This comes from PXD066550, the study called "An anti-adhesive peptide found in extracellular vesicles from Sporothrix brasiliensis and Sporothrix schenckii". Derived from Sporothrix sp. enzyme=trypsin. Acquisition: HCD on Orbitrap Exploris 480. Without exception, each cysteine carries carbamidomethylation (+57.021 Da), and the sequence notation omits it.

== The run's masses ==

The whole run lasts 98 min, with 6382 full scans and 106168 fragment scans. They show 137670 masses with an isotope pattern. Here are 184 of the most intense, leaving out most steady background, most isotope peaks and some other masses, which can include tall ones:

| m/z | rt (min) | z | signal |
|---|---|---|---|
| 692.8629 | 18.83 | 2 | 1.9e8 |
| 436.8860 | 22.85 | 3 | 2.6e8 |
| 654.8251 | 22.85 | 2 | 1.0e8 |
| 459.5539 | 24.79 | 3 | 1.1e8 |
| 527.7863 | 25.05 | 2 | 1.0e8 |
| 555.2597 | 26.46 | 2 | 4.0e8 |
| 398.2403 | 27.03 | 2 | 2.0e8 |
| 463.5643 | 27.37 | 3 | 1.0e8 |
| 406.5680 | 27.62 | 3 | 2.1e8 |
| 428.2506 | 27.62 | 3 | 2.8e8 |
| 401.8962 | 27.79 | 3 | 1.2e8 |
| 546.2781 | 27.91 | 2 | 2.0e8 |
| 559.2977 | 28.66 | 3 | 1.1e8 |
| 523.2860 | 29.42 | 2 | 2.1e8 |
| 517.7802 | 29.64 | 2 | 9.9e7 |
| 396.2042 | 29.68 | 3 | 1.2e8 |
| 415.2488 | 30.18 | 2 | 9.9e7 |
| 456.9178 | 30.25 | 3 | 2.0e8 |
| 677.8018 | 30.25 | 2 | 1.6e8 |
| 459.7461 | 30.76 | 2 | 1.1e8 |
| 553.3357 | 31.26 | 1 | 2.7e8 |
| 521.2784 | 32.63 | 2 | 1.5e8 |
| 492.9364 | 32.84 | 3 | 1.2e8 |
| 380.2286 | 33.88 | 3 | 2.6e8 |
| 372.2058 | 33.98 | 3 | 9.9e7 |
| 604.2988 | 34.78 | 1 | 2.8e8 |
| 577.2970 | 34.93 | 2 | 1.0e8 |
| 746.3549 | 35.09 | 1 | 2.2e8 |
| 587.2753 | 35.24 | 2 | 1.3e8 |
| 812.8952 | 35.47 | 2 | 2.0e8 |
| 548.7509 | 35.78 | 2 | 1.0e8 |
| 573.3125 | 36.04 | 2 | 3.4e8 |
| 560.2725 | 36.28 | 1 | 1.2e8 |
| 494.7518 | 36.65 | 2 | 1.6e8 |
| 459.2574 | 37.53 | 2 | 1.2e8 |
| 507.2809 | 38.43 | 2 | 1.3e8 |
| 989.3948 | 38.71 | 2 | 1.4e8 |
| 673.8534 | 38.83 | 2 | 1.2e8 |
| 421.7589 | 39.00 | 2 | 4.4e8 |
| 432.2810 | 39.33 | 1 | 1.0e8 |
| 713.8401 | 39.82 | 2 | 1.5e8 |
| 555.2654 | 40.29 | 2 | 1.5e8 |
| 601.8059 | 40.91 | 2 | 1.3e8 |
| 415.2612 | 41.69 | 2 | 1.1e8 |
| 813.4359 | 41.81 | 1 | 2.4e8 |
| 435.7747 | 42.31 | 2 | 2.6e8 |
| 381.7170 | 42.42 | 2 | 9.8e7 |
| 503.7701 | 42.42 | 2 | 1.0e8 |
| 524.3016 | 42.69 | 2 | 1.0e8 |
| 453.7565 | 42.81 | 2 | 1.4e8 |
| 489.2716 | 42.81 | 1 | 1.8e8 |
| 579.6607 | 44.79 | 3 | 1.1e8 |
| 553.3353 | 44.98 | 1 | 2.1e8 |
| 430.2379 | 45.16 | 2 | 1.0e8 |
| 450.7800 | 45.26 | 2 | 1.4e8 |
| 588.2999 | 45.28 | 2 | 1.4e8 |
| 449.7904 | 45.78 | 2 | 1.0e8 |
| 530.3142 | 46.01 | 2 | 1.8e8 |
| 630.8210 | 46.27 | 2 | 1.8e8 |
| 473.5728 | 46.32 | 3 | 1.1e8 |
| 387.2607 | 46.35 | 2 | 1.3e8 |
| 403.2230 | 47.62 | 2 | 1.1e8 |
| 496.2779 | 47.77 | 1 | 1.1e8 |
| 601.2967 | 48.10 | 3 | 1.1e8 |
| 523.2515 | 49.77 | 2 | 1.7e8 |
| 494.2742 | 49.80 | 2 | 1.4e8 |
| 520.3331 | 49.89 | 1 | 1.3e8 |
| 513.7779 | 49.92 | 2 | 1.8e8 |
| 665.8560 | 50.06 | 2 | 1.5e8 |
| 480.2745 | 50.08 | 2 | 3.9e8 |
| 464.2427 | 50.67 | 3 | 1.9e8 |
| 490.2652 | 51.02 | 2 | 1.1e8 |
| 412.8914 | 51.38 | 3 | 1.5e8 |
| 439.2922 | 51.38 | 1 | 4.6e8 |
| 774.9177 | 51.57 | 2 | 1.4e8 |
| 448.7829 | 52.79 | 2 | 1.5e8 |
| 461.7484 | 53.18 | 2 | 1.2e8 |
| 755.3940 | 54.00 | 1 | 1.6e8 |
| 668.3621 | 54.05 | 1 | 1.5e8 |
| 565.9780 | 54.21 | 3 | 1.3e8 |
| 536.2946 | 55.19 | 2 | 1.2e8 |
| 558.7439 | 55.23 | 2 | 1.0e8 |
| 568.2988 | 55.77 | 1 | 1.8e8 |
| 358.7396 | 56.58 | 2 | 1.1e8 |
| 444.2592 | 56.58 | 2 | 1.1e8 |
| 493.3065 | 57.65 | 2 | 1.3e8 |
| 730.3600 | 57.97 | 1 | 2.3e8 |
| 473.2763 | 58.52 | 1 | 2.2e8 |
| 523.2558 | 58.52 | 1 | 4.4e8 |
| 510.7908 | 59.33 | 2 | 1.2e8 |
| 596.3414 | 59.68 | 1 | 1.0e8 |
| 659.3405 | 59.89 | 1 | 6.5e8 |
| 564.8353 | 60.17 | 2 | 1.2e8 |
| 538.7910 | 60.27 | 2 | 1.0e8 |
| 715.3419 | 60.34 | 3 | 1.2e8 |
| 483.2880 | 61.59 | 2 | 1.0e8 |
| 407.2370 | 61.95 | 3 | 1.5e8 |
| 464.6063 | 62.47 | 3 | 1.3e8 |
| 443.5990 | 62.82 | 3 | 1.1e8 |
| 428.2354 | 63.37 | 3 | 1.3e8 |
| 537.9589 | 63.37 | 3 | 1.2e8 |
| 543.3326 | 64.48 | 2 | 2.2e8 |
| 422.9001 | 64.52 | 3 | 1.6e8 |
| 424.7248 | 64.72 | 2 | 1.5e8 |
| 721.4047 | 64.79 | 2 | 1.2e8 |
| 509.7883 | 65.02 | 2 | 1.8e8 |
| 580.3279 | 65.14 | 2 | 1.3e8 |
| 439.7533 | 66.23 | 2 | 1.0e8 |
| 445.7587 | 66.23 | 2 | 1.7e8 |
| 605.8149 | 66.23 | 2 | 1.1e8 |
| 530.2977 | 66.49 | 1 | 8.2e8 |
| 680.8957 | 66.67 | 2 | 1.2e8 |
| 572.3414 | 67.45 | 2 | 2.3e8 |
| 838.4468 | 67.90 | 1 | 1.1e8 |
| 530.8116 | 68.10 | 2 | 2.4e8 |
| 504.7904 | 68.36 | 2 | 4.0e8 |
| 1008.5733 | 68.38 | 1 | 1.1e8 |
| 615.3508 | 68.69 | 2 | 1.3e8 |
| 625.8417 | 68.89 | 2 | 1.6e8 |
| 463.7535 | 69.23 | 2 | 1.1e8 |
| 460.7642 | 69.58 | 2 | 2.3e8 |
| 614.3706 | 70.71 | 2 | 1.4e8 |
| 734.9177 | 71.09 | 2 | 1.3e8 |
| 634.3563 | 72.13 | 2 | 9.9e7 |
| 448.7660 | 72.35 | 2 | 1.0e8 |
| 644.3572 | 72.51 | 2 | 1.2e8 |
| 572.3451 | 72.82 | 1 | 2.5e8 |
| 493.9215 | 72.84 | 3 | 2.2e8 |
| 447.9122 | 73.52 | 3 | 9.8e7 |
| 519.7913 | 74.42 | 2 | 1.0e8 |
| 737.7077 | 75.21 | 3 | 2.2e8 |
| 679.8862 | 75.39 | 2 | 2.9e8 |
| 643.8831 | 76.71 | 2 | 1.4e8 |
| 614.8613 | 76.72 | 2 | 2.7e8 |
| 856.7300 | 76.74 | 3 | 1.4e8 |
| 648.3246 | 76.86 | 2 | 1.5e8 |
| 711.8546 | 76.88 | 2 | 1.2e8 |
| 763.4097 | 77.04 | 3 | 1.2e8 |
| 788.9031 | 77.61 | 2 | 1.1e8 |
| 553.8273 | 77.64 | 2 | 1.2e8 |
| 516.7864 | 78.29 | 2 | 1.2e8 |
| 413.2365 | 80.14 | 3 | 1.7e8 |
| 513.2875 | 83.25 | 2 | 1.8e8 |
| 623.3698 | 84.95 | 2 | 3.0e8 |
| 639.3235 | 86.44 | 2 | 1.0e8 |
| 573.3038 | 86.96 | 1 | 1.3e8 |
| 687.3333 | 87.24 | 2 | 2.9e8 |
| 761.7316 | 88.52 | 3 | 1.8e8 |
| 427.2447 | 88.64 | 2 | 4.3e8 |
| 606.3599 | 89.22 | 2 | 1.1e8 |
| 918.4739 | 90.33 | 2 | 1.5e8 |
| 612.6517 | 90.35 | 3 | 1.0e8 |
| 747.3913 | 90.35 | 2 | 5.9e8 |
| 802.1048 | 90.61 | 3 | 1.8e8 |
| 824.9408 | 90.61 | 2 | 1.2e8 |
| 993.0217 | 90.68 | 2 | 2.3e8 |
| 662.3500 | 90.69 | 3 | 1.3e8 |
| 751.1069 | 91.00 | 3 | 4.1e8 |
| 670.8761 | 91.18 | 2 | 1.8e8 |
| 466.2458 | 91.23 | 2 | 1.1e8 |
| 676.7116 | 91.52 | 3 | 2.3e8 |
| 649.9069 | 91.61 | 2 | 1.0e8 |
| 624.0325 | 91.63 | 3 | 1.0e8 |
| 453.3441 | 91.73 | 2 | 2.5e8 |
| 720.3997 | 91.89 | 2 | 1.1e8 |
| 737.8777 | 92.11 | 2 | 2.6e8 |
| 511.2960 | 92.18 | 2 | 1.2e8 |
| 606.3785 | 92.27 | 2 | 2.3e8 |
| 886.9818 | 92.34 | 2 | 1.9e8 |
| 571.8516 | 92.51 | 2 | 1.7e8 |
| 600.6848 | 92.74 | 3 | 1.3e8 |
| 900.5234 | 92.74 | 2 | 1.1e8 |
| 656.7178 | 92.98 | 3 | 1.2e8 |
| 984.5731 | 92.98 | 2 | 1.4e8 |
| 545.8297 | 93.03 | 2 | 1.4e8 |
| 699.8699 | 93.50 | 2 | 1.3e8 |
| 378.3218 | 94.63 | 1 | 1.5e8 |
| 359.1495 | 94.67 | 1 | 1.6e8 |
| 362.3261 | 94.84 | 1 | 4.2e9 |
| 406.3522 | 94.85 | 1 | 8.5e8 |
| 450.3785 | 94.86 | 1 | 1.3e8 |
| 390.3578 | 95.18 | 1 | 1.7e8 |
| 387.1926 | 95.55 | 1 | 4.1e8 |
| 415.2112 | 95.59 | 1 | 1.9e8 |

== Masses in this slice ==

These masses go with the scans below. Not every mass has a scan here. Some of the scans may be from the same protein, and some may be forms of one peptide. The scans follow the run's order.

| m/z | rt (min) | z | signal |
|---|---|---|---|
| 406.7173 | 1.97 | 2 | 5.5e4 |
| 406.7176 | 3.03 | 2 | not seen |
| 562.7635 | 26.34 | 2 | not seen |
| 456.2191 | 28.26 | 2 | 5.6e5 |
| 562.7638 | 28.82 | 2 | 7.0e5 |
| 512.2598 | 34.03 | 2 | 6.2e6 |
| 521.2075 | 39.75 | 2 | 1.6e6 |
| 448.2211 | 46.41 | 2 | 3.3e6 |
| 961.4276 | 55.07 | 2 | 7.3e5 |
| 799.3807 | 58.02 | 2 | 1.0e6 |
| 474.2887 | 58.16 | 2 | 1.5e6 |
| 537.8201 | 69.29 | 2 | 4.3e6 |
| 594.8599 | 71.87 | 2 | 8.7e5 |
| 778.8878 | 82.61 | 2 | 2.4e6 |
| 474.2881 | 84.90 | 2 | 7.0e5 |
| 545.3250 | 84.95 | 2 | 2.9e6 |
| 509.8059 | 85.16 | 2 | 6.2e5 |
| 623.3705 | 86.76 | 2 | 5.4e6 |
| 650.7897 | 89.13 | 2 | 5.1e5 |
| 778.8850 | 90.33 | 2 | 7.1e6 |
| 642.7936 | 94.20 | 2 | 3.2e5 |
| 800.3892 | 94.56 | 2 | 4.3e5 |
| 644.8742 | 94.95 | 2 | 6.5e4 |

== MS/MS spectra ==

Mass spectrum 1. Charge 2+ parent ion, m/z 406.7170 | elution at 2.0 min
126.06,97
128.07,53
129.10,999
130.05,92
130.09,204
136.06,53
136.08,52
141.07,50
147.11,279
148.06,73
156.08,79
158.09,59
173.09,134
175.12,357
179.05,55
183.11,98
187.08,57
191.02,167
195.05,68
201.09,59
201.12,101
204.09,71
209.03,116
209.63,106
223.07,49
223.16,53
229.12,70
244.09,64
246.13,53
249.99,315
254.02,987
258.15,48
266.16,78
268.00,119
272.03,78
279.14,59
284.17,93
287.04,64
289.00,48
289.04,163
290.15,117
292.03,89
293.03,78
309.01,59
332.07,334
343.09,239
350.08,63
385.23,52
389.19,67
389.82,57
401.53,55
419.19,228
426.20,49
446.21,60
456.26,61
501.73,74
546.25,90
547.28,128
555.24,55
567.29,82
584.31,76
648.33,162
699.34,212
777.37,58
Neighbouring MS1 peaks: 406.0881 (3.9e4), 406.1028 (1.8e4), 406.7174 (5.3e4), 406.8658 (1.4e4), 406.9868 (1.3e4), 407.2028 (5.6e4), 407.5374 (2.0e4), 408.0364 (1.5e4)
Proposed sequence: LDQATHK
ID confidence: 90%
Assigned peaks: 129.10 -> y1-H2O+, 130.09 -> y1-NH3+, 147.11 -> y1+, 201.12 -> a2+, 229.12 -> b2+, 266.16 -> y2-H2O+, 284.17 -> y2+, 456.26 -> y4+, 567.29 -> y5-NH3+, 584.31 -> y5+, 699.34 -> y6+
Probable co-eluting peptide: KAENETKEDR (3+), giving 175.12 -> y1+, 290.15 -> y2+, 419.19 -> y3+, 547.28 -> y4+, 648.33 -> y5+, 777.37 -> y6+

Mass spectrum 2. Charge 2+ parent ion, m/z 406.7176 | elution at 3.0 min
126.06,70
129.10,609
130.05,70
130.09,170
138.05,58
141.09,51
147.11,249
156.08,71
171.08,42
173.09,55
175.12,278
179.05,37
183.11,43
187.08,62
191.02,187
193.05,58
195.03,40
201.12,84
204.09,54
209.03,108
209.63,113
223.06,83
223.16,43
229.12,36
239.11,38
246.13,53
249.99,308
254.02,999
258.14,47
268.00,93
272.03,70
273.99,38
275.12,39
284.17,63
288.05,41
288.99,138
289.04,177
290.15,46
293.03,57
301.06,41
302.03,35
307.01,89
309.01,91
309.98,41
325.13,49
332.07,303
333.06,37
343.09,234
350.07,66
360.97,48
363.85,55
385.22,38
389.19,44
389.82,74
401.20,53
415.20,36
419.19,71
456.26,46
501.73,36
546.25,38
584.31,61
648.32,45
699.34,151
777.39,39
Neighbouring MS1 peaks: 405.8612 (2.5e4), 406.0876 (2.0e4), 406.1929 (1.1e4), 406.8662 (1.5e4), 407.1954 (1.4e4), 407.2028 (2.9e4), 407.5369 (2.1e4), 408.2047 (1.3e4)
Same precursor as scan 1. Recurring here: scan 1's b2+, y1+, y2+, y4+, y5+ and y6+.
Proposed sequence: LDQATHK
ID confidence: 90%
Assigned peaks: 129.10 -> y1-H2O+, 130.09 -> y1-NH3+, 147.11 -> y1+, 201.12 -> a2+, 229.12 -> b2+, 284.17 -> y2+, 385.22 -> y3+, 456.26 -> y4+, 584.31 -> y5+, 699.34 -> y6+

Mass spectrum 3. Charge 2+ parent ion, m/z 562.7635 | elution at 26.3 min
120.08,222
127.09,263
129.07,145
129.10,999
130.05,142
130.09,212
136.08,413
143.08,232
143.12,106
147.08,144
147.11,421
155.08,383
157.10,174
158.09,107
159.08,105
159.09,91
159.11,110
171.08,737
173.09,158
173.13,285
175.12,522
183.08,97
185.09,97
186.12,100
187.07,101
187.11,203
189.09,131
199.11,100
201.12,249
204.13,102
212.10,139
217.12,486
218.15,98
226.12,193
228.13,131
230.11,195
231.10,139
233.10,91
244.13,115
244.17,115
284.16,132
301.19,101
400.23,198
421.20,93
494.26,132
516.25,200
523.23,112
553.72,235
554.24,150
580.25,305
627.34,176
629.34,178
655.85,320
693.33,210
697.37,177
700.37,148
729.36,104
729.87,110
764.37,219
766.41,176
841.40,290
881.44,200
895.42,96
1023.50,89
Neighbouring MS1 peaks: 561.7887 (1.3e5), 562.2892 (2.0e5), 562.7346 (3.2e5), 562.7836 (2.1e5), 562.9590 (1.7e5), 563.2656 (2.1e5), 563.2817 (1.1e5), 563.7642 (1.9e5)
Proposed sequence: GATMALGSM[+15.9949]NR
ID confidence: 99%
Assigned peaks: 129.07 -> b2+, 158.09 -> y1-NH3+, 175.12 -> y1+, 212.10 -> b3-H2O+, 230.11 -> b3+, 516.25 -> y5-CH4SO+, 523.23 -> y4+, 580.25 -> y5+, 629.34 -> y6-CH4SO+, 693.33 -> y6+, 700.37 -> y7-CH4SO+, 764.37 -> y7+, 895.42 -> y8+

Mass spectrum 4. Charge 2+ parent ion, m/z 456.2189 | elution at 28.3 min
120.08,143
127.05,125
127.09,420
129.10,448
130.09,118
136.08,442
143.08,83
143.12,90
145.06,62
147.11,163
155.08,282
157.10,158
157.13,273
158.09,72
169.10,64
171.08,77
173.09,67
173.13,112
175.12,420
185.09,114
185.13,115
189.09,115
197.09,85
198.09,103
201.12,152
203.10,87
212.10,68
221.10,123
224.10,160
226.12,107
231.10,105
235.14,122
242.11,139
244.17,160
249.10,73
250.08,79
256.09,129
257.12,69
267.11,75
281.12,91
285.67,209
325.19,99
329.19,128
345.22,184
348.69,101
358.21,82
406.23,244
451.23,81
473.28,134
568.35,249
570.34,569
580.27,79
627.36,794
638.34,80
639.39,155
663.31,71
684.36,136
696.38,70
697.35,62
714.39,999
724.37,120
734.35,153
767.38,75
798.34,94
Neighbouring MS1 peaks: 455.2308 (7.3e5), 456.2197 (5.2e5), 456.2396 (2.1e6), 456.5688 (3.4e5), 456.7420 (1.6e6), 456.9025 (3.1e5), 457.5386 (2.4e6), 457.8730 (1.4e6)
Proposed sequence: IAM[+15.9949]EFER
ID confidence: 90%
Assigned peaks: 120.08 -> imm F, 157.13 -> a2+, 158.09 -> y1-NH3+, 175.12 -> y1+, 185.13 -> b2+, 451.23 -> y3+, 580.27 -> y4+, 663.31 -> y5-CH4SO+, 734.35 -> y6-CH4SO+, 798.34 -> y6+

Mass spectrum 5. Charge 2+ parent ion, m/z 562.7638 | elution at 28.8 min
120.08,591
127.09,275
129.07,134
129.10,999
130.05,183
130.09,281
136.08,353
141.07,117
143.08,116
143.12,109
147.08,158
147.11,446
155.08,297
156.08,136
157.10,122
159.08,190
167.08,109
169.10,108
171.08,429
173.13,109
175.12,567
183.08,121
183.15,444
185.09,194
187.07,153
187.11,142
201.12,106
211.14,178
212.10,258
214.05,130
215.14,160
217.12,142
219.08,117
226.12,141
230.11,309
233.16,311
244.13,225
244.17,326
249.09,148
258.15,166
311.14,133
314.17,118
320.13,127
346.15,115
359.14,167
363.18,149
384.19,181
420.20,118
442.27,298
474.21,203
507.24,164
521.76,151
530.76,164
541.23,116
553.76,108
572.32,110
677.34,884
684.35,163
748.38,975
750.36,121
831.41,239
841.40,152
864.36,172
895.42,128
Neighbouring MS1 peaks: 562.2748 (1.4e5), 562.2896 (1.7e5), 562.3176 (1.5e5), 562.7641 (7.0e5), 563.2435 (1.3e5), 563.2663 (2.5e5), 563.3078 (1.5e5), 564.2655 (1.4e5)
The same precursor as scan 3, but 2 min later. A modification may sit on another residue here, which would move the fragments between the two sites. Recurring here: scan 3's b2+, b3+, y1+ and y8+.
Proposed sequence: GATM[+15.9949]ALGSMNR
ID confidence: 99%
Assigned peaks: 129.07 -> b2+, 175.12 -> y1+, 212.10 -> b3-H2O+, 230.11 -> b3+, 258.15 -> internal LGS, 320.13 -> internal ATM[+15.9949], 359.14 -> b4-H2O+, 384.19 -> b5-CH4SO+, 420.20 -> y3+, 507.24 -> y4+, 530.76 -> parent-CH4SO++, 553.76 -> parent-H2O++, 677.34 -> y6+, 748.38 -> y7+, 831.41 -> y8-CH4SO+, 895.42 -> y8+

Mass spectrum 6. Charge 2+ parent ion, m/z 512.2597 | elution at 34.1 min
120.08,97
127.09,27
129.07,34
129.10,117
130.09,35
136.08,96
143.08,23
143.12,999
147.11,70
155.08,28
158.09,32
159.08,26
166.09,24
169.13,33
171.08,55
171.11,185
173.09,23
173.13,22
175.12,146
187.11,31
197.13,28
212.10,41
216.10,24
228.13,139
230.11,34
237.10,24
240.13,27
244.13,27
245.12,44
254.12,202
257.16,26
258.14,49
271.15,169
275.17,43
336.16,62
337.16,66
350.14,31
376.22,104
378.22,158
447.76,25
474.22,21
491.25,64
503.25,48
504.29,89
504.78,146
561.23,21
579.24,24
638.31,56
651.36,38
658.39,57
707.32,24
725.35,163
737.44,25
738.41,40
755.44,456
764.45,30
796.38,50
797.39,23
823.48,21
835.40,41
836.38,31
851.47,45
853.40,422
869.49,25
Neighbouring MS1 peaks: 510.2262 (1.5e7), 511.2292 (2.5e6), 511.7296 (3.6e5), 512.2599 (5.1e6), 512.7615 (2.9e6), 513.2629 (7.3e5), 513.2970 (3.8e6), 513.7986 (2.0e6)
Proposed sequence: GIGASFDTQK
ID confidence: 99%
Assigned peaks: 120.08 -> imm F, 129.07 -> internal GA, 129.10 -> y1-H2O+, 130.09 -> y1-NH3+, 143.12 -> a2+, 147.11 -> y1+, 159.08 -> internal AS, 171.11 -> b2+, 212.10 -> internal TQ-H2O, 216.10 -> internal GAS, 228.13 -> b3+, 230.11 -> internal TQ, 257.16 -> y2-H2O+, 258.14 -> y2-NH3+, 275.17 -> y2+, 350.14 -> internal SFD, 376.22 -> y3+, 474.22 -> y4-NH3+, 491.25 -> y4+, 503.25 -> parent-H2O++, 638.31 -> y5+, 725.35 -> y6+, 796.38 -> y7+, 835.40 -> y8-H2O+, 836.38 -> y8-NH3+, 853.40 -> y8+

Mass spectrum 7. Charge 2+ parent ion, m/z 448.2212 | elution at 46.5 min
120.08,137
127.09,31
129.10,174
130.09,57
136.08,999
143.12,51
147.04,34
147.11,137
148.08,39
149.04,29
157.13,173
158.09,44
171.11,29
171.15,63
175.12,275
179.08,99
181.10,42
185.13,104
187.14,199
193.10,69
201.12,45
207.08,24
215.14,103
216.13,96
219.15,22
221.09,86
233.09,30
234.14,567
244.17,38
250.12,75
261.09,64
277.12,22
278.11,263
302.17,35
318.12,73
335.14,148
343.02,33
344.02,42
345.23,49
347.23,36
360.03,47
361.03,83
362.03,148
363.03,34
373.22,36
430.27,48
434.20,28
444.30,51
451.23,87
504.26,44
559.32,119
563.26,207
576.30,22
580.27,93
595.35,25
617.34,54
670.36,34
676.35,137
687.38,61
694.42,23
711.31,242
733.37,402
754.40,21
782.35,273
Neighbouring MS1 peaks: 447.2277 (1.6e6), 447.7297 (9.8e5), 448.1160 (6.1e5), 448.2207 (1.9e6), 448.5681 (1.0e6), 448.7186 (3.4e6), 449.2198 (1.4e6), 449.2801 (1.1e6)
Compared with scan 4, this peptide measures about 16.00 Da lighter. Recurring here: that scan's b2+, y1+, y3+ and y4+. Shifted by that mass: that scan's y6+ to 782.35.
Proposed sequence: IAMEFER
ID confidence: 98%
Assigned peaks: 120.08 -> imm F, 157.13 -> a2+, 158.09 -> y1-NH3+, 175.12 -> y1+, 185.13 -> b2+, 434.20 -> y3-NH3+, 451.23 -> y3+, 580.27 -> y4+, 711.31 -> y5+, 782.35 -> y6+
Probable co-eluting peptide: VVNYNHLMPTR (3+), giving 373.22 -> y3+, 504.26 -> y4+, 617.34 -> y5+, 754.40 -> y6+

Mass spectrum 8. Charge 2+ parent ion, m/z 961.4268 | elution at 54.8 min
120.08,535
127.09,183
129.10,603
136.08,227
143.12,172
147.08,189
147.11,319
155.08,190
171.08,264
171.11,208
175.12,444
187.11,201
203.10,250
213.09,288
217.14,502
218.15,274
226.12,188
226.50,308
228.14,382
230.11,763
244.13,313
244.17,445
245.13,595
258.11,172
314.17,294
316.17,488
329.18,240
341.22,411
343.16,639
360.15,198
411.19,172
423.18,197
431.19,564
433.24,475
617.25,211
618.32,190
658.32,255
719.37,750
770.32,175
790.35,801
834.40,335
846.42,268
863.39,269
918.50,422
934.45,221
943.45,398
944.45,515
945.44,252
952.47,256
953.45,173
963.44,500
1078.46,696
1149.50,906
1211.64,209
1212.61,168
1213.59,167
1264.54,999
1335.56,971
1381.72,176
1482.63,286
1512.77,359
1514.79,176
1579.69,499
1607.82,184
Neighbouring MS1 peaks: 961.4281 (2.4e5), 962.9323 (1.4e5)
Proposed sequence: INDPFADADEDTGQSQAK
ID confidence: 99%
Assigned peaks: 120.08 -> imm F, 129.10 -> y1-H2O+, 147.11 -> y1+, 213.09 -> internal DP, 217.14 -> internal PF-CO, 218.15 -> y2+, 228.14 -> b2+, 245.13 -> internal PF, 258.11 -> internal ADA, 316.17 -> internal PFA, 329.18 -> y3-NH3+, 343.16 -> b3+, 423.18 -> b4-NH3+, 431.19 -> internal DPFA, 433.24 -> y4+, 617.25 -> internal PFADAD, 618.32 -> y6+, 658.32 -> b6+, 719.37 -> y7+, 790.35 -> y15++, 834.40 -> y8+, 945.44 -> y9-H2O+, 963.44 -> y9+, 1078.46 -> y10+, 1149.50 -> y11+, 1264.54 -> y12+, 1335.56 -> y13+, 1482.63 -> y14+, 1579.69 -> y15+

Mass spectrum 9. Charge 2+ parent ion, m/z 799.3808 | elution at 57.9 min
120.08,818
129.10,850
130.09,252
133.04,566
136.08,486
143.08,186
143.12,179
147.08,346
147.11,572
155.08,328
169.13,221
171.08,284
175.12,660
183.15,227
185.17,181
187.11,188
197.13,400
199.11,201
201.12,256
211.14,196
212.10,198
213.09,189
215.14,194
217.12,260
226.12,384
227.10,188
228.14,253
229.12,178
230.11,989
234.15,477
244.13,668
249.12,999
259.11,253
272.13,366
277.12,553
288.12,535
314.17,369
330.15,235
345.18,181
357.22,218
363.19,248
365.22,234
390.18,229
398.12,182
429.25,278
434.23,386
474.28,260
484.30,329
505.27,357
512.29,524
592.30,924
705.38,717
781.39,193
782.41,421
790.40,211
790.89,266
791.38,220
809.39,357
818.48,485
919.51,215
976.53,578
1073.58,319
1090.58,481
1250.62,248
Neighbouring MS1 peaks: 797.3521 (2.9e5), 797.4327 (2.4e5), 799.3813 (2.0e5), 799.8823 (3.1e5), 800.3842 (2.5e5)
Proposed sequence: EFACNGTIISAAESK
ID confidence: 99%
Assigned peaks: 120.08 -> imm F, 129.10 -> y1-H2O+, 130.09 -> y1-NH3+, 133.04 -> imm C(cam), 147.11 -> y1+, 212.10 -> internal SAA-H2O, 217.12 -> y2-NH3+, 230.11 -> internal SAA, 234.15 -> y2+, 249.12 -> a2+, 259.11 -> b2-H2O+, 272.13 -> internal AAE, 277.12 -> b2+, 288.12 -> internal AES, 330.15 -> b3-H2O+, 345.18 -> y3-H2O+, 363.19 -> y3+, 434.23 -> y4+, 505.27 -> y5+, 592.30 -> y6+, 705.38 -> y7+, 818.48 -> y8+, 919.51 -> y9+, 976.53 -> y10+, 1090.58 -> y11+, 1250.62 -> y12+

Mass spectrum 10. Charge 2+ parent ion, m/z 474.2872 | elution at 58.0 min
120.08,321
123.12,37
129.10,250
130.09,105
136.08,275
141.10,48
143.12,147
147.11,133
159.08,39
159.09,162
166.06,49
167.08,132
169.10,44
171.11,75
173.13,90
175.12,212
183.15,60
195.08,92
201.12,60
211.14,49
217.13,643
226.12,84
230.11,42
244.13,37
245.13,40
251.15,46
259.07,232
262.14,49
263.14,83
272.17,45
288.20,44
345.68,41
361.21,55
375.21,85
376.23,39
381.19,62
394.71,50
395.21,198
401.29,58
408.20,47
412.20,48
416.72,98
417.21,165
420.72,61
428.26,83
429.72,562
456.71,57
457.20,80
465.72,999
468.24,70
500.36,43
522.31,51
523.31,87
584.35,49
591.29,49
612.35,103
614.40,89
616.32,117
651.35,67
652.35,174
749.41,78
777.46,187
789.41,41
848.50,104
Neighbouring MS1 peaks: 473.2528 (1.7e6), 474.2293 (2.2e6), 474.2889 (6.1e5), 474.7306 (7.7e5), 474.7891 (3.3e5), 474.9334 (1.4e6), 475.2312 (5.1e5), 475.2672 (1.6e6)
Proposed sequence: VAYNVLLR
ID confidence: 98%
Assigned peaks: 136.08 -> imm Y, 143.12 -> a2+, 171.11 -> b2+, 175.12 -> y1+, 288.20 -> y2+, 401.29 -> y3+, 500.36 -> y4+, 614.40 -> y5+, 777.46 -> y6+, 848.50 -> y7+

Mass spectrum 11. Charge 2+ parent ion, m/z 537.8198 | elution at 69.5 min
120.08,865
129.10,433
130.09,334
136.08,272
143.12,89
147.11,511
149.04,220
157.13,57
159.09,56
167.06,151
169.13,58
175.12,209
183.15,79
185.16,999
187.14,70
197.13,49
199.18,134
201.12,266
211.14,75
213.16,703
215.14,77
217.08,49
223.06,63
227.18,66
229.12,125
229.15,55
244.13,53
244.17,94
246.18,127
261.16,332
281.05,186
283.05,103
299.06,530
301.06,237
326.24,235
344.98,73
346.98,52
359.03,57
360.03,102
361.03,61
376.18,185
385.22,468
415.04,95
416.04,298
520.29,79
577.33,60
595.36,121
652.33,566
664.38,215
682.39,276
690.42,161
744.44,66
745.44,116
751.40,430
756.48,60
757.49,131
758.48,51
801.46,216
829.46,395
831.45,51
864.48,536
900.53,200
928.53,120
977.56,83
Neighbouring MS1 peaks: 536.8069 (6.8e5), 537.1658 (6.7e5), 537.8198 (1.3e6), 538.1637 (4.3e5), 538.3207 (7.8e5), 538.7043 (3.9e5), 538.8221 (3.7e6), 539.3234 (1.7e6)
Proposed sequence: RLDPLSFVK
ID confidence: 99%
Assigned peaks: 120.08 -> imm F, 129.10 -> y1-H2O+, 130.09 -> y1-NH3+, 147.11 -> y1+, 229.15 -> y2-NH3+, 246.18 -> y2+, 385.22 -> b3+, 595.36 -> b5+, 664.38 -> b6-H2O+, 682.39 -> b6+, 690.42 -> y6+, 801.46 -> a7+, 829.46 -> b7+, 900.53 -> a8+, 928.53 -> b8+

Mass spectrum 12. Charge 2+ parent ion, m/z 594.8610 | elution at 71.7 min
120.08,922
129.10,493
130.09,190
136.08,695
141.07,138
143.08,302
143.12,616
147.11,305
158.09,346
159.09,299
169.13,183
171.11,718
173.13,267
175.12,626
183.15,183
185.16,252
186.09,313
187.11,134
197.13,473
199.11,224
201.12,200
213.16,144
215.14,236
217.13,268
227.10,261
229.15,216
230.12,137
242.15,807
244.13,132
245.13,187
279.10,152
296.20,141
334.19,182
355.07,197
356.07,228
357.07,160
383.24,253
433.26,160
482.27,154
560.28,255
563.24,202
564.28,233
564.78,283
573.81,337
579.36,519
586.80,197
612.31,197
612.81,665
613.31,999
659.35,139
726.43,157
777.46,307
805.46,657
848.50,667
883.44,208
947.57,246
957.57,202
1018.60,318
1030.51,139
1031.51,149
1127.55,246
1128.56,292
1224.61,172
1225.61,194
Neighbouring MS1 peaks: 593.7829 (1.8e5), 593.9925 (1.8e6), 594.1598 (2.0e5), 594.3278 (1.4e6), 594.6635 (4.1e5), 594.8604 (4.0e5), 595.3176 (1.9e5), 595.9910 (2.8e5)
Compared with scan 10, the neutral mass is about 241.15 Da heavier. The peaks in common include scan 10's b2+, y1+, y6+ and y7+.
Proposed sequence: VAAVAYNVLLR
ID confidence: 99%
Assigned peaks: 136.08 -> imm Y, 143.12 -> a2+, 158.09 -> y1-NH3+, 171.11 -> b2+, 175.12 -> y1+, 242.15 -> b3+, 777.46 -> y6+, 848.50 -> y7+, 947.57 -> y8+, 1018.60 -> y9+

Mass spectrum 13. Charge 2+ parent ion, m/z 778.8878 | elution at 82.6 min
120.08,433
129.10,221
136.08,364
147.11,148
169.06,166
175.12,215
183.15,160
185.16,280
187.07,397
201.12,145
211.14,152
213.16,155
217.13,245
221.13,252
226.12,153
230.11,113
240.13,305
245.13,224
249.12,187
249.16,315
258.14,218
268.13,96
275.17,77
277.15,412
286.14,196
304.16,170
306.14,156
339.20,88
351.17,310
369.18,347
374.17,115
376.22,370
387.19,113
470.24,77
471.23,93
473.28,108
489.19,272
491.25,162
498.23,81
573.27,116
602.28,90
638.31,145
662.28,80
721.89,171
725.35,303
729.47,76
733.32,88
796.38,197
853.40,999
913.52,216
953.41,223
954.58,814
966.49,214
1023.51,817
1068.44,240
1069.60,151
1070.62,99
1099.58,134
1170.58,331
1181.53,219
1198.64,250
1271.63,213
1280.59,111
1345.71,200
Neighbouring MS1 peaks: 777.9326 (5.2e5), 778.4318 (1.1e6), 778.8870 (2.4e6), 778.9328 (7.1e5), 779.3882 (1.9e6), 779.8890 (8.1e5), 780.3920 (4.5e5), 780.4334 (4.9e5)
Relative to scan 6, the neutral mass is about 533.26 Da heavier. Recurring here: scan 6's y1+, y2+, y3+, y4+, y5+, y6+, y7+ and y8+.
Proposed sequence: EGVTFGIGASFDTQK
ID confidence: 99%
Assigned peaks: 120.08 -> imm F, 129.10 -> y1-H2O+, 147.11 -> y1+, 169.06 -> b2-H2O+, 187.07 -> b2+, 201.12 -> internal VT, 221.13 -> internal TF-CO, 230.11 -> internal TQ, 249.12 -> internal TF, 258.14 -> a3+, 268.13 -> b3-H2O+, 275.17 -> y2+, 286.14 -> b3+, 306.14 -> internal TFG, 369.18 -> b4-H2O+, 376.22 -> y3+, 387.19 -> b4+, 491.25 -> y4+, 573.27 -> b6-H2O+, 638.31 -> y5+, 725.35 -> y6+, 796.38 -> y7+, 853.40 -> y8+, 966.49 -> y9+, 1023.51 -> y10+, 1170.58 -> y11+, 1271.63 -> y12+

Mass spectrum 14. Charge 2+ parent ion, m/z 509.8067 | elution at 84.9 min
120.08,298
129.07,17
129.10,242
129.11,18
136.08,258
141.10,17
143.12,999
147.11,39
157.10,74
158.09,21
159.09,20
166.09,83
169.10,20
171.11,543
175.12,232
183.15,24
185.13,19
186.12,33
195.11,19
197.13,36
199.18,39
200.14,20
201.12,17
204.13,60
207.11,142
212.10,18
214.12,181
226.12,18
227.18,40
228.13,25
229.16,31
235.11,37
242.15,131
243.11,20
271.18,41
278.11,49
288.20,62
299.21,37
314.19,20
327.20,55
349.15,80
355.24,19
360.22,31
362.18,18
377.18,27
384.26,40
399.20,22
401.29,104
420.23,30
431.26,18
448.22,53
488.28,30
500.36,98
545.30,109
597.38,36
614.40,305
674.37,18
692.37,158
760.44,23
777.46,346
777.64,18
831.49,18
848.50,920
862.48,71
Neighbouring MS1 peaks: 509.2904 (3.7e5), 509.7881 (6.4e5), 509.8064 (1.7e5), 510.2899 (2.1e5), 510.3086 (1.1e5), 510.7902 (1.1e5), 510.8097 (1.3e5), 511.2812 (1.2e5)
Compared with scan 10, this peptide measures about 71.04 Da heavier. Shared peaks include that scan's y1+, y2+, y3+, y4+, y5+, y6+ and y7+. Moved by the same mass: scan 10's b2+ to 242.15 (b3+ here).
Proposed sequence: AVAYNVLLR
ID confidence: 99%
Assigned peaks: 129.11 -> imm R, 136.08 -> imm Y, 143.12 -> a2+, 158.09 -> y1-NH3+, 171.11 -> b2+, 175.12 -> y1+, 186.12 -> internal NV-CO, 199.18 -> internal LL-CO, 207.11 -> internal AY-CO, 214.12 -> internal NV, 227.18 -> internal LL, 235.11 -> internal AY, 242.15 -> b3+, 271.18 -> y2-NH3+, 278.11 -> internal YN, 288.20 -> y2+, 327.20 -> internal NVL, 349.15 -> internal AYN, 377.18 -> internal YNV, 384.26 -> y3-NH3+, 401.29 -> y3+, 448.22 -> internal VAYN, 500.36 -> y4+, 597.38 -> y5-NH3+, 614.40 -> y5+, 760.44 -> y6-NH3+, 777.46 -> y6+, 848.50 -> y7+

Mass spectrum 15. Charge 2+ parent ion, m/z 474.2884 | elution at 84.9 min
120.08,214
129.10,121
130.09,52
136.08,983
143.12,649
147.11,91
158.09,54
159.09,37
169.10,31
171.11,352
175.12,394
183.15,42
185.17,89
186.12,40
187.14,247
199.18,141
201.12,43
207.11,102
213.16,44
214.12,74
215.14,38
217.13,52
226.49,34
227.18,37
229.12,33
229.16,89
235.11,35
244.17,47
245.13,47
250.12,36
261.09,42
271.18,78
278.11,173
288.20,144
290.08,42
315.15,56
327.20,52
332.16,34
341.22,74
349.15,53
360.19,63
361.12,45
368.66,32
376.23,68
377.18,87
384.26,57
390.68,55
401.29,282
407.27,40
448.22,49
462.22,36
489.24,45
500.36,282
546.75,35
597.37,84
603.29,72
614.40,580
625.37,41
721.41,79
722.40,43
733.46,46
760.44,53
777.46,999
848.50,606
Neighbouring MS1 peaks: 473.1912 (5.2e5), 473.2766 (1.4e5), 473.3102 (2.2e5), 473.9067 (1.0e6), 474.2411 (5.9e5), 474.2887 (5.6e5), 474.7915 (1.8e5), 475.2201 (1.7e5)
Same precursor as scan 10, but 27 min later. The peaks in common include scan 10's b2+, y1+, y2+, y3+, y4+, y5+, y6+ and y7+.
Proposed sequence: VAYNVLLR
ID confidence: 99%
Assigned peaks: 136.08 -> imm Y, 143.12 -> a2+, 158.09 -> y1-NH3+, 171.11 -> b2+, 175.12 -> y1+, 185.17 -> internal VL-CO, 186.12 -> internal NV-CO, 199.18 -> internal LL-CO, 207.11 -> internal AY-CO, 213.16 -> internal VL, 214.12 -> internal NV, 227.18 -> internal LL, 235.11 -> internal AY, 250.12 -> internal YN-CO, 271.18 -> y2-NH3+, 278.11 -> internal YN, 288.20 -> y2+, 327.20 -> internal NVL, 349.15 -> internal AYN, 377.18 -> internal YNV, 384.26 -> y3-NH3+, 401.29 -> y3+, 448.22 -> b4+, 500.36 -> y4+, 597.37 -> y5-NH3+, 614.40 -> y5+, 760.44 -> y6-NH3+, 777.46 -> y6+, 848.50 -> y7+

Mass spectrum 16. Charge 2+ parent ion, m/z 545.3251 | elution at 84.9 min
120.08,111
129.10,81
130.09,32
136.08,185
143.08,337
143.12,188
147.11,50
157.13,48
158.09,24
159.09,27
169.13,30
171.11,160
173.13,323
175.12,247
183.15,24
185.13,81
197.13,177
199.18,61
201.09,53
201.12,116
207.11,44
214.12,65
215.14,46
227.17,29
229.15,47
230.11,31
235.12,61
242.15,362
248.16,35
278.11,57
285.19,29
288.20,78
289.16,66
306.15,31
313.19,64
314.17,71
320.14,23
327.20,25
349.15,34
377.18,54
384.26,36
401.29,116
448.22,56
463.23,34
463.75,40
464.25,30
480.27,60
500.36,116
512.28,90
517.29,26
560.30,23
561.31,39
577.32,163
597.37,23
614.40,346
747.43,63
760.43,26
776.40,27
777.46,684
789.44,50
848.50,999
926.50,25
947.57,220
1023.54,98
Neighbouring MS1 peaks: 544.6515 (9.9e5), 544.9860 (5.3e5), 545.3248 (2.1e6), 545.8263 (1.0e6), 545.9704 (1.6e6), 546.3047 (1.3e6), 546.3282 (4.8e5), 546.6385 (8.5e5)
Compared with scan 14, this peptide measures about 71.04 Da heavier. The peaks in common include scan 14's y1+, y2+, y3+, y4+, y5+, y6+ and y7+. Shifted by that mass: that scan's b2+ to 242.15 (b3+ here), b3+ to 313.19 (b4+ here).
Proposed sequence: AAVAYNVLLR
ID confidence: 99%
Assigned peaks: 136.08 -> imm Y, 143.08 -> b2+, 143.12 -> internal AV-CO, 158.09 -> y1-NH3+, 171.11 -> internal AV, 175.12 -> y1+, 199.18 -> internal LL-CO, 214.12 -> internal NV, 227.17 -> internal LL, 242.15 -> b3+, 278.11 -> internal YN, 285.19 -> a4+, 288.20 -> y2+, 313.19 -> b4+, 327.20 -> internal NVL, 349.15 -> internal AYN, 377.18 -> internal YNV, 384.26 -> y3-NH3+, 401.29 -> y3+, 448.22 -> internal VAYN, 500.36 -> y4+, 597.37 -> y5-NH3+, 614.40 -> y5+, 760.43 -> y6-NH3+, 777.46 -> y6+, 848.50 -> y7+, 947.57 -> y8+

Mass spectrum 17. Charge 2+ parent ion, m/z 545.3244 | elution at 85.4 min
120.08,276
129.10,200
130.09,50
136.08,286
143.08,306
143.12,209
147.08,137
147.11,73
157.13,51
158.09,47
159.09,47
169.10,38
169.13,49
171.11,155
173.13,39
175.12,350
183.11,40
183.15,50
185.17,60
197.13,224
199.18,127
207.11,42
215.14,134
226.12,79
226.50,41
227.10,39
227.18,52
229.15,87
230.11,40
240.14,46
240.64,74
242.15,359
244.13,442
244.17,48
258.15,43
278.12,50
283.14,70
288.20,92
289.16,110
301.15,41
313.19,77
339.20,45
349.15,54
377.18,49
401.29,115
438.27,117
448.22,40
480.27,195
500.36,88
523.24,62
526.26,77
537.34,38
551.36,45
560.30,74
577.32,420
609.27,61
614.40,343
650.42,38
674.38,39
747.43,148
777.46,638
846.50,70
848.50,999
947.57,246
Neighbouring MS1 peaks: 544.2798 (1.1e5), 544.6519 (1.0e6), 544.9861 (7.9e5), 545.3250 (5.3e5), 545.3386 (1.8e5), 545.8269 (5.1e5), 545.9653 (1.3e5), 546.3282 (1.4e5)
The same precursor as scan 16. Shared peaks include scan 16's y1+, y2+, y3+, y4+, y5+, y6+, y7+ and y8+.
Proposed sequence: AAVAYNVLLR
ID confidence: 99%
Assigned peaks: 136.08 -> imm Y, 143.08 -> b2+, 143.12 -> internal AV-CO, 158.09 -> y1-NH3+, 171.11 -> internal AV, 175.12 -> y1+, 199.18 -> internal LL-CO, 227.18 -> internal LL, 242.15 -> b3+, 278.12 -> internal YN, 288.20 -> y2+, 313.19 -> b4+, 349.15 -> internal AYN, 377.18 -> internal YNV, 401.29 -> y3+, 448.22 -> internal VAYN, 500.36 -> y4+, 614.40 -> y5+, 777.46 -> y6+, 848.50 -> y7+, 947.57 -> y8+

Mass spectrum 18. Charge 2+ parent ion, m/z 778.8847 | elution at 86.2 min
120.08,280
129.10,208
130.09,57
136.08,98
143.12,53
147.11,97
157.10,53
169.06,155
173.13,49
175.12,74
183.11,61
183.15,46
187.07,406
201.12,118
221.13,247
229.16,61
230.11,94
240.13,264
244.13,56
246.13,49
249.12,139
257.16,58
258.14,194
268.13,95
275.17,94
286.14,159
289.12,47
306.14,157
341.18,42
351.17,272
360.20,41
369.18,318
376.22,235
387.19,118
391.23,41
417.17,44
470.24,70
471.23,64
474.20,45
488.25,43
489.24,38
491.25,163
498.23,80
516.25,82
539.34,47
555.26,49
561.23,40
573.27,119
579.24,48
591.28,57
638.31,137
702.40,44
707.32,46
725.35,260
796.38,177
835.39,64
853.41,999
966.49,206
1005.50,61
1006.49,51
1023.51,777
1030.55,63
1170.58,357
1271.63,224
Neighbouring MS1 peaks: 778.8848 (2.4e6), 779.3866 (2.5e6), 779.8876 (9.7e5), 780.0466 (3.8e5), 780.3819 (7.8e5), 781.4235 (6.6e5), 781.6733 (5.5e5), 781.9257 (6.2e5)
Same precursor as scan 13, but 4 min later. Shared peaks include that scan's y5+, y6+, y7+, y8+, y9+, y10+, y11+ and y12+.
Proposed sequence: EGVTFGIGASFDTQK
ID confidence: 99%
Assigned peaks: 120.08 -> imm F, 129.10 -> y1-H2O+, 130.09 -> y1-NH3+, 147.11 -> y1+, 157.10 -> internal GV, 169.06 -> b2-H2O+, 173.13 -> internal VT-CO, 183.11 -> internal VT-H2O, 187.07 -> b2+, 201.12 -> internal VT, 221.13 -> internal TF-CO, 230.11 -> internal TQ, 249.12 -> internal TF, 257.16 -> y2-H2O+, 258.14 -> a3+, 268.13 -> b3-H2O+, 275.17 -> y2+, 286.14 -> b3+, 306.14 -> internal TFG, 369.18 -> b4-H2O+, 376.22 -> y3+, 387.19 -> b4+, 491.25 -> y4+, 516.25 -> b5-H2O+, 573.27 -> b6-H2O+, 591.28 -> b6+, 638.31 -> y5+, 725.35 -> y6+, 796.38 -> y7+, 835.39 -> y8-H2O+, 853.41 -> y8+, 966.49 -> y9+, 1005.50 -> y10-H2O+, 1006.49 -> y10-NH3+, 1023.51 -> y10+, 1170.58 -> y11+, 1271.63 -> y12+

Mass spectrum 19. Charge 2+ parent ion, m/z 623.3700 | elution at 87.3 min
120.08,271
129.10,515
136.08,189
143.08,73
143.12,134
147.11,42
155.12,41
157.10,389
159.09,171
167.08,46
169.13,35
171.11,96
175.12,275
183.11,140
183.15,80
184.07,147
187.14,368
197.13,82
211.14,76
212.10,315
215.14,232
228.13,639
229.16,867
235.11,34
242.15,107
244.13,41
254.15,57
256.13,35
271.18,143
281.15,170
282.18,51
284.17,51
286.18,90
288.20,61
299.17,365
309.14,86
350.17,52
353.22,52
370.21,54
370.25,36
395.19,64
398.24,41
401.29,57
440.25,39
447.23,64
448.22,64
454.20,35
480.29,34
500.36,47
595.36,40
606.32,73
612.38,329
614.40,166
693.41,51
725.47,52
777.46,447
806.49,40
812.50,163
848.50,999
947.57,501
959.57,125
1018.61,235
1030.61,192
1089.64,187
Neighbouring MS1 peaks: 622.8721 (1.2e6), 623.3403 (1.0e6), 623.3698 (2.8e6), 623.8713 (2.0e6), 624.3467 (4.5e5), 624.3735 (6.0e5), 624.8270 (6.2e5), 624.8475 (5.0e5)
Compared with scan 12, the neutral mass is about 57.02 Da heavier. The peaks in common include that scan's y1+, y6+, y7+, y8+ and y9+. Moved by the same mass: scan 12's b2+ to 228.13 (b3+ here), b3+ to 299.17 (b4+ here).
Proposed sequence: GVAAVAYNVLLR
ID confidence: 99%
Assigned peaks: 129.10 -> a2+, 136.08 -> imm Y, 143.08 -> internal AA, 143.12 -> internal VA-CO, 157.10 -> b2+, 171.11 -> internal VA, 175.12 -> y1+, 228.13 -> b3+, 235.11 -> internal AY, 242.15 -> internal VAA, 271.18 -> y2-NH3+, 288.20 -> y2+, 299.17 -> b4+, 398.24 -> b5+, 401.29 -> y3+, 448.22 -> internal VAYN, 500.36 -> y4+, 614.40 -> y5+, 777.46 -> y6+, 848.50 -> y7+, 947.57 -> y8+, 1018.61 -> y9+, 1089.64 -> y10+

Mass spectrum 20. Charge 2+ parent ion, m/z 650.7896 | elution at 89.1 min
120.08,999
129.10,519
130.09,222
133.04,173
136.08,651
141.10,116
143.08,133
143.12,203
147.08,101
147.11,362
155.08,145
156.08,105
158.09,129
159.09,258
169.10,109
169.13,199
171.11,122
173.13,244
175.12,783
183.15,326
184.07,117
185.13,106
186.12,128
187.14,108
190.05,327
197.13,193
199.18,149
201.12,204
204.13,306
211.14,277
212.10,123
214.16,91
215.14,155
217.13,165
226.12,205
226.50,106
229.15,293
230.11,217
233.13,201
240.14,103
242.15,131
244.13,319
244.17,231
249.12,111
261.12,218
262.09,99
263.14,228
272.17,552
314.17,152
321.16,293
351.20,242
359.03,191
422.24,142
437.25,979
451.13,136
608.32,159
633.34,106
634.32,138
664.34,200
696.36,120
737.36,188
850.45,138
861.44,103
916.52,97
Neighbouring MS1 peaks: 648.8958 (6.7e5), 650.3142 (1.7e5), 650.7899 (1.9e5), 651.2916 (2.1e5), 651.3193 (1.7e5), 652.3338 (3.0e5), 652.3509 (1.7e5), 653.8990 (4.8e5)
Proposed sequence: [+42.0106]-M[+15.9949]NM[+15.9949]LEWAFGK
ID confidence: 99%
Assigned peaks: 120.08 -> imm F, 129.10 -> y1-H2O+, 130.09 -> y1-NH3+, 147.11 -> y1+, 159.09 -> imm W, 186.12 -> y2-H2O+, 190.05 -> b1+, 204.13 -> y2+, 351.20 -> y3+, 422.24 -> y4+, 451.13 -> b3+, 608.32 -> y5+, 737.36 -> y6+, 850.45 -> y7+

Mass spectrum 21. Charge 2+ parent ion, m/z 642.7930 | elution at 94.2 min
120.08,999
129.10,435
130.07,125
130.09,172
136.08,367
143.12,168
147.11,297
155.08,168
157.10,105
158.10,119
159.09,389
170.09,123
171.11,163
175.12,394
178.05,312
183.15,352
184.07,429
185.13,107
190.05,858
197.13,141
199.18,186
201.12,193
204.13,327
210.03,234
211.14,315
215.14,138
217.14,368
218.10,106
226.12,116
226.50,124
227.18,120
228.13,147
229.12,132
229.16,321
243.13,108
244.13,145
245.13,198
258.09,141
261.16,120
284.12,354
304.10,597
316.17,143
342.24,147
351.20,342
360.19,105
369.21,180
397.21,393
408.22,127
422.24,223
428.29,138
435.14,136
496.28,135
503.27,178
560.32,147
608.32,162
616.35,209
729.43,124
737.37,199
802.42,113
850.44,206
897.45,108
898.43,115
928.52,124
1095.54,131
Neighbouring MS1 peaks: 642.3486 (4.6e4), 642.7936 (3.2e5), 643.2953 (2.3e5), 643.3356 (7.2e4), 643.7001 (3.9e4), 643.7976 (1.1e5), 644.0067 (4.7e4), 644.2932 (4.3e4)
Relative to scan 20, this peptide measures about 15.99 Da lighter. The peaks in common include scan 20's b1+, y1+, y2+, y3+, y4+, y5+, y6+ and y7+. Moved by the same mass: scan 20's b3+ to 435.14.
Proposed sequence: [+42.0106]-M[+15.9949]NMLEWAFGK
ID confidence: 99%
Assigned peaks: 120.08 -> imm F, 129.10 -> y1-H2O+, 130.09 -> y1-NH3+, 147.11 -> y1+, 159.09 -> imm W, 190.05 -> b1+, 204.13 -> y2+, 304.10 -> b2+, 351.20 -> y3+, 422.24 -> y4+, 435.14 -> b3+, 608.32 -> y5+, 737.37 -> y6+, 850.44 -> y7+, 1095.54 -> y9+

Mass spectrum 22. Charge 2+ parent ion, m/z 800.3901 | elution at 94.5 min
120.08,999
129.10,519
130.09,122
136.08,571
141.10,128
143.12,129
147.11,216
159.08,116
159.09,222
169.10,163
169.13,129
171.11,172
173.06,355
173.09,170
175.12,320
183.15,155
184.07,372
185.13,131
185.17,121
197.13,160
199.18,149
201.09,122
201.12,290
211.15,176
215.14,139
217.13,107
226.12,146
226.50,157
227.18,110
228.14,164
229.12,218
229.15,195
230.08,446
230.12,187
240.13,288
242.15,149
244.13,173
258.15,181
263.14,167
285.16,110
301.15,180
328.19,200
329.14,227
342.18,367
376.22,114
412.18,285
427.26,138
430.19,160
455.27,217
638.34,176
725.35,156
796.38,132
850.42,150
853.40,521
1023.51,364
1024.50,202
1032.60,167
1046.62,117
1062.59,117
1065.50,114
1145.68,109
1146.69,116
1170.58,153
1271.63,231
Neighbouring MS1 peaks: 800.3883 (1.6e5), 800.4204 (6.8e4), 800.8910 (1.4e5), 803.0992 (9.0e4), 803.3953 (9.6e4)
Relative to scan 13, this peptide measures about 43.00 Da heavier. Recurring here: scan 13's y1+, y3+, y6+, y7+, y8+, y10+, y11+ and y12+. Shifted by that mass: scan 13's b2+ to 230.08, b3+ to 329.14, b4+ to 430.19.
Proposed sequence: [+43.0058]-EGVTFGIGASFDTQK
ID confidence: 90%
Assigned peaks: 120.08 -> imm F, 129.10 -> y1-H2O+, 130.09 -> y1-NH3+, 147.11 -> y1+, 173.06 -> b1+, 228.14 -> internal GIG, 230.08 -> b2+, 242.15 -> internal IGA, 258.15 -> y2-NH3+, 301.15 -> a3+, 329.14 -> b3+, 376.22 -> y3+, 412.18 -> b4-H2O+, 430.19 -> b4+, 725.35 -> y6+, 796.38 -> y7+, 853.40 -> y8+, 1023.51 -> y10+, 1170.58 -> y11+, 1271.63 -> y12+

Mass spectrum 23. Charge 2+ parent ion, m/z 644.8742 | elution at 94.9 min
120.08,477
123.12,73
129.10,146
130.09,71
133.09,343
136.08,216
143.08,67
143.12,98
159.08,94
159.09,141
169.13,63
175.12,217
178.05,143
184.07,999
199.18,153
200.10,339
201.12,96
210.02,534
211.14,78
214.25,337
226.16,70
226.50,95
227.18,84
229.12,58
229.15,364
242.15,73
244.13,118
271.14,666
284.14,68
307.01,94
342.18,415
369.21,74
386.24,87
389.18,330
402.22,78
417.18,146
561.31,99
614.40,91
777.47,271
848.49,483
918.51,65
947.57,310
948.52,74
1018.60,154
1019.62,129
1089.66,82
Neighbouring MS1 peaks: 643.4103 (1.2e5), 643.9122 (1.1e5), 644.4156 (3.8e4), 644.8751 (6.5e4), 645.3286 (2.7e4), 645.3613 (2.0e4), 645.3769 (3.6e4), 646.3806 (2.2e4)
Compared with scan 19, this peptide measures about 43.01 Da heavier. The peaks in common include that scan's y1+, y5+, y6+, y7+, y8+ and y9+. Shifted by that mass: that scan's b2+ to 200.10, b3+ to 271.14, b4+ to 342.18.
Proposed sequence: [+43.0058]-GVAAVAYNVLLR
ID confidence: 85%
Assigned peaks: 136.08 -> imm Y, 175.12 -> y1+, 200.10 -> b2+, 242.15 -> internal VAA, 271.14 -> b3+, 342.18 -> b4+, 614.40 -> y5+, 777.47 -> y6+, 848.49 -> y7+, 947.57 -> y8+, 1018.60 -> y9+

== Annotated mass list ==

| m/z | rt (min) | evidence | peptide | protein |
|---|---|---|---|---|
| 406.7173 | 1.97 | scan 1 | LDQATHK | POR1 |
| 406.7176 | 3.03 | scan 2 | LDQATHK | POR1 |
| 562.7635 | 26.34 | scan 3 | GATMALGSM[+15.9949]NR | DID4 |
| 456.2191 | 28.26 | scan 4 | IAM[+15.9949]EFER | DID4 |
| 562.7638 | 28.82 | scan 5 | GATM[+15.9949]ALGSMNR | DID4 |
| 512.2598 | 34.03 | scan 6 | GIGASFDTQK | POR1 |
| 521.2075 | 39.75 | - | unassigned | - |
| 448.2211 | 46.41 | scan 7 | IAMEFER | DID4 |
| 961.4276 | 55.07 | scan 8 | INDPFADADEDTGQSQAK | Eukaryotic translation initiation factor eIF-1 (A0ABP0BLD8) |
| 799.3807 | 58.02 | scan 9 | EFACNGTIISAAESK | Eukaryotic translation initiation factor eIF-1 (A0ABP0BLD8) |
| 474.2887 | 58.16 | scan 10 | VAYNVLLR | POR1 |
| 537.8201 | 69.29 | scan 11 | RLDPLSFVK | POR1 |
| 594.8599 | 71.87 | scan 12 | VAAVAYNVLLR | POR1 |
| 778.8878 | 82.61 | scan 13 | EGVTFGIGASFDTQK | POR1 |
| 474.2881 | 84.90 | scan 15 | VAYNVLLR | POR1 |
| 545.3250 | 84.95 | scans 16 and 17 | AAVAYNVLLR | POR1 |
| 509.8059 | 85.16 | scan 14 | AVAYNVLLR | POR1 |
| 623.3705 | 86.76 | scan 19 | GVAAVAYNVLLR | POR1 |
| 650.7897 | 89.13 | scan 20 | [+42.0106]-M[+15.9949]NM[+15.9949]LEWAFGK | DID4 |
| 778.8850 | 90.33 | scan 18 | EGVTFGIGASFDTQK | POR1 |
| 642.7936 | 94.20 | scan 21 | [+42.0106]-M[+15.9949]NMLEWAFGK | DID4 |
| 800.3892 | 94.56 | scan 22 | [+43.0058]-EGVTFGIGASFDTQK | POR1 |
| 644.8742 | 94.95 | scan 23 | [+43.0058]-GVAAVAYNVLLR | POR1 |

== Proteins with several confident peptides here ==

- Scans 1, 2, 6, 10, 11, 12, 13, 14, 15, 16, 17, 18, 19, 22 and 23: 9 peptides of Mitochondrial porin (POR1, A0ABP0C614, Sporothrix eucalyptigena). These scans cover residues 226-234 and 241-274 of its 283 residues.
- Scans 3, 4, 5, 7, 20 and 21: 3 peptides of ESCRT-III subunit protein did4 (DID4, A0ABP0B0X7, Sporothrix eucalyptigena). These scans cover residues 1-10, 108-118 and 128-134 of its 226 residues.
- Scans 8 and 9: 2 peptides of Eukaryotic translation initiation factor eIF-1 (SUI1_2, A0ABP0BLD8, Sporothrix eucalyptigena). These scans cover residues 8-25 and 65-79 of its 118 residues.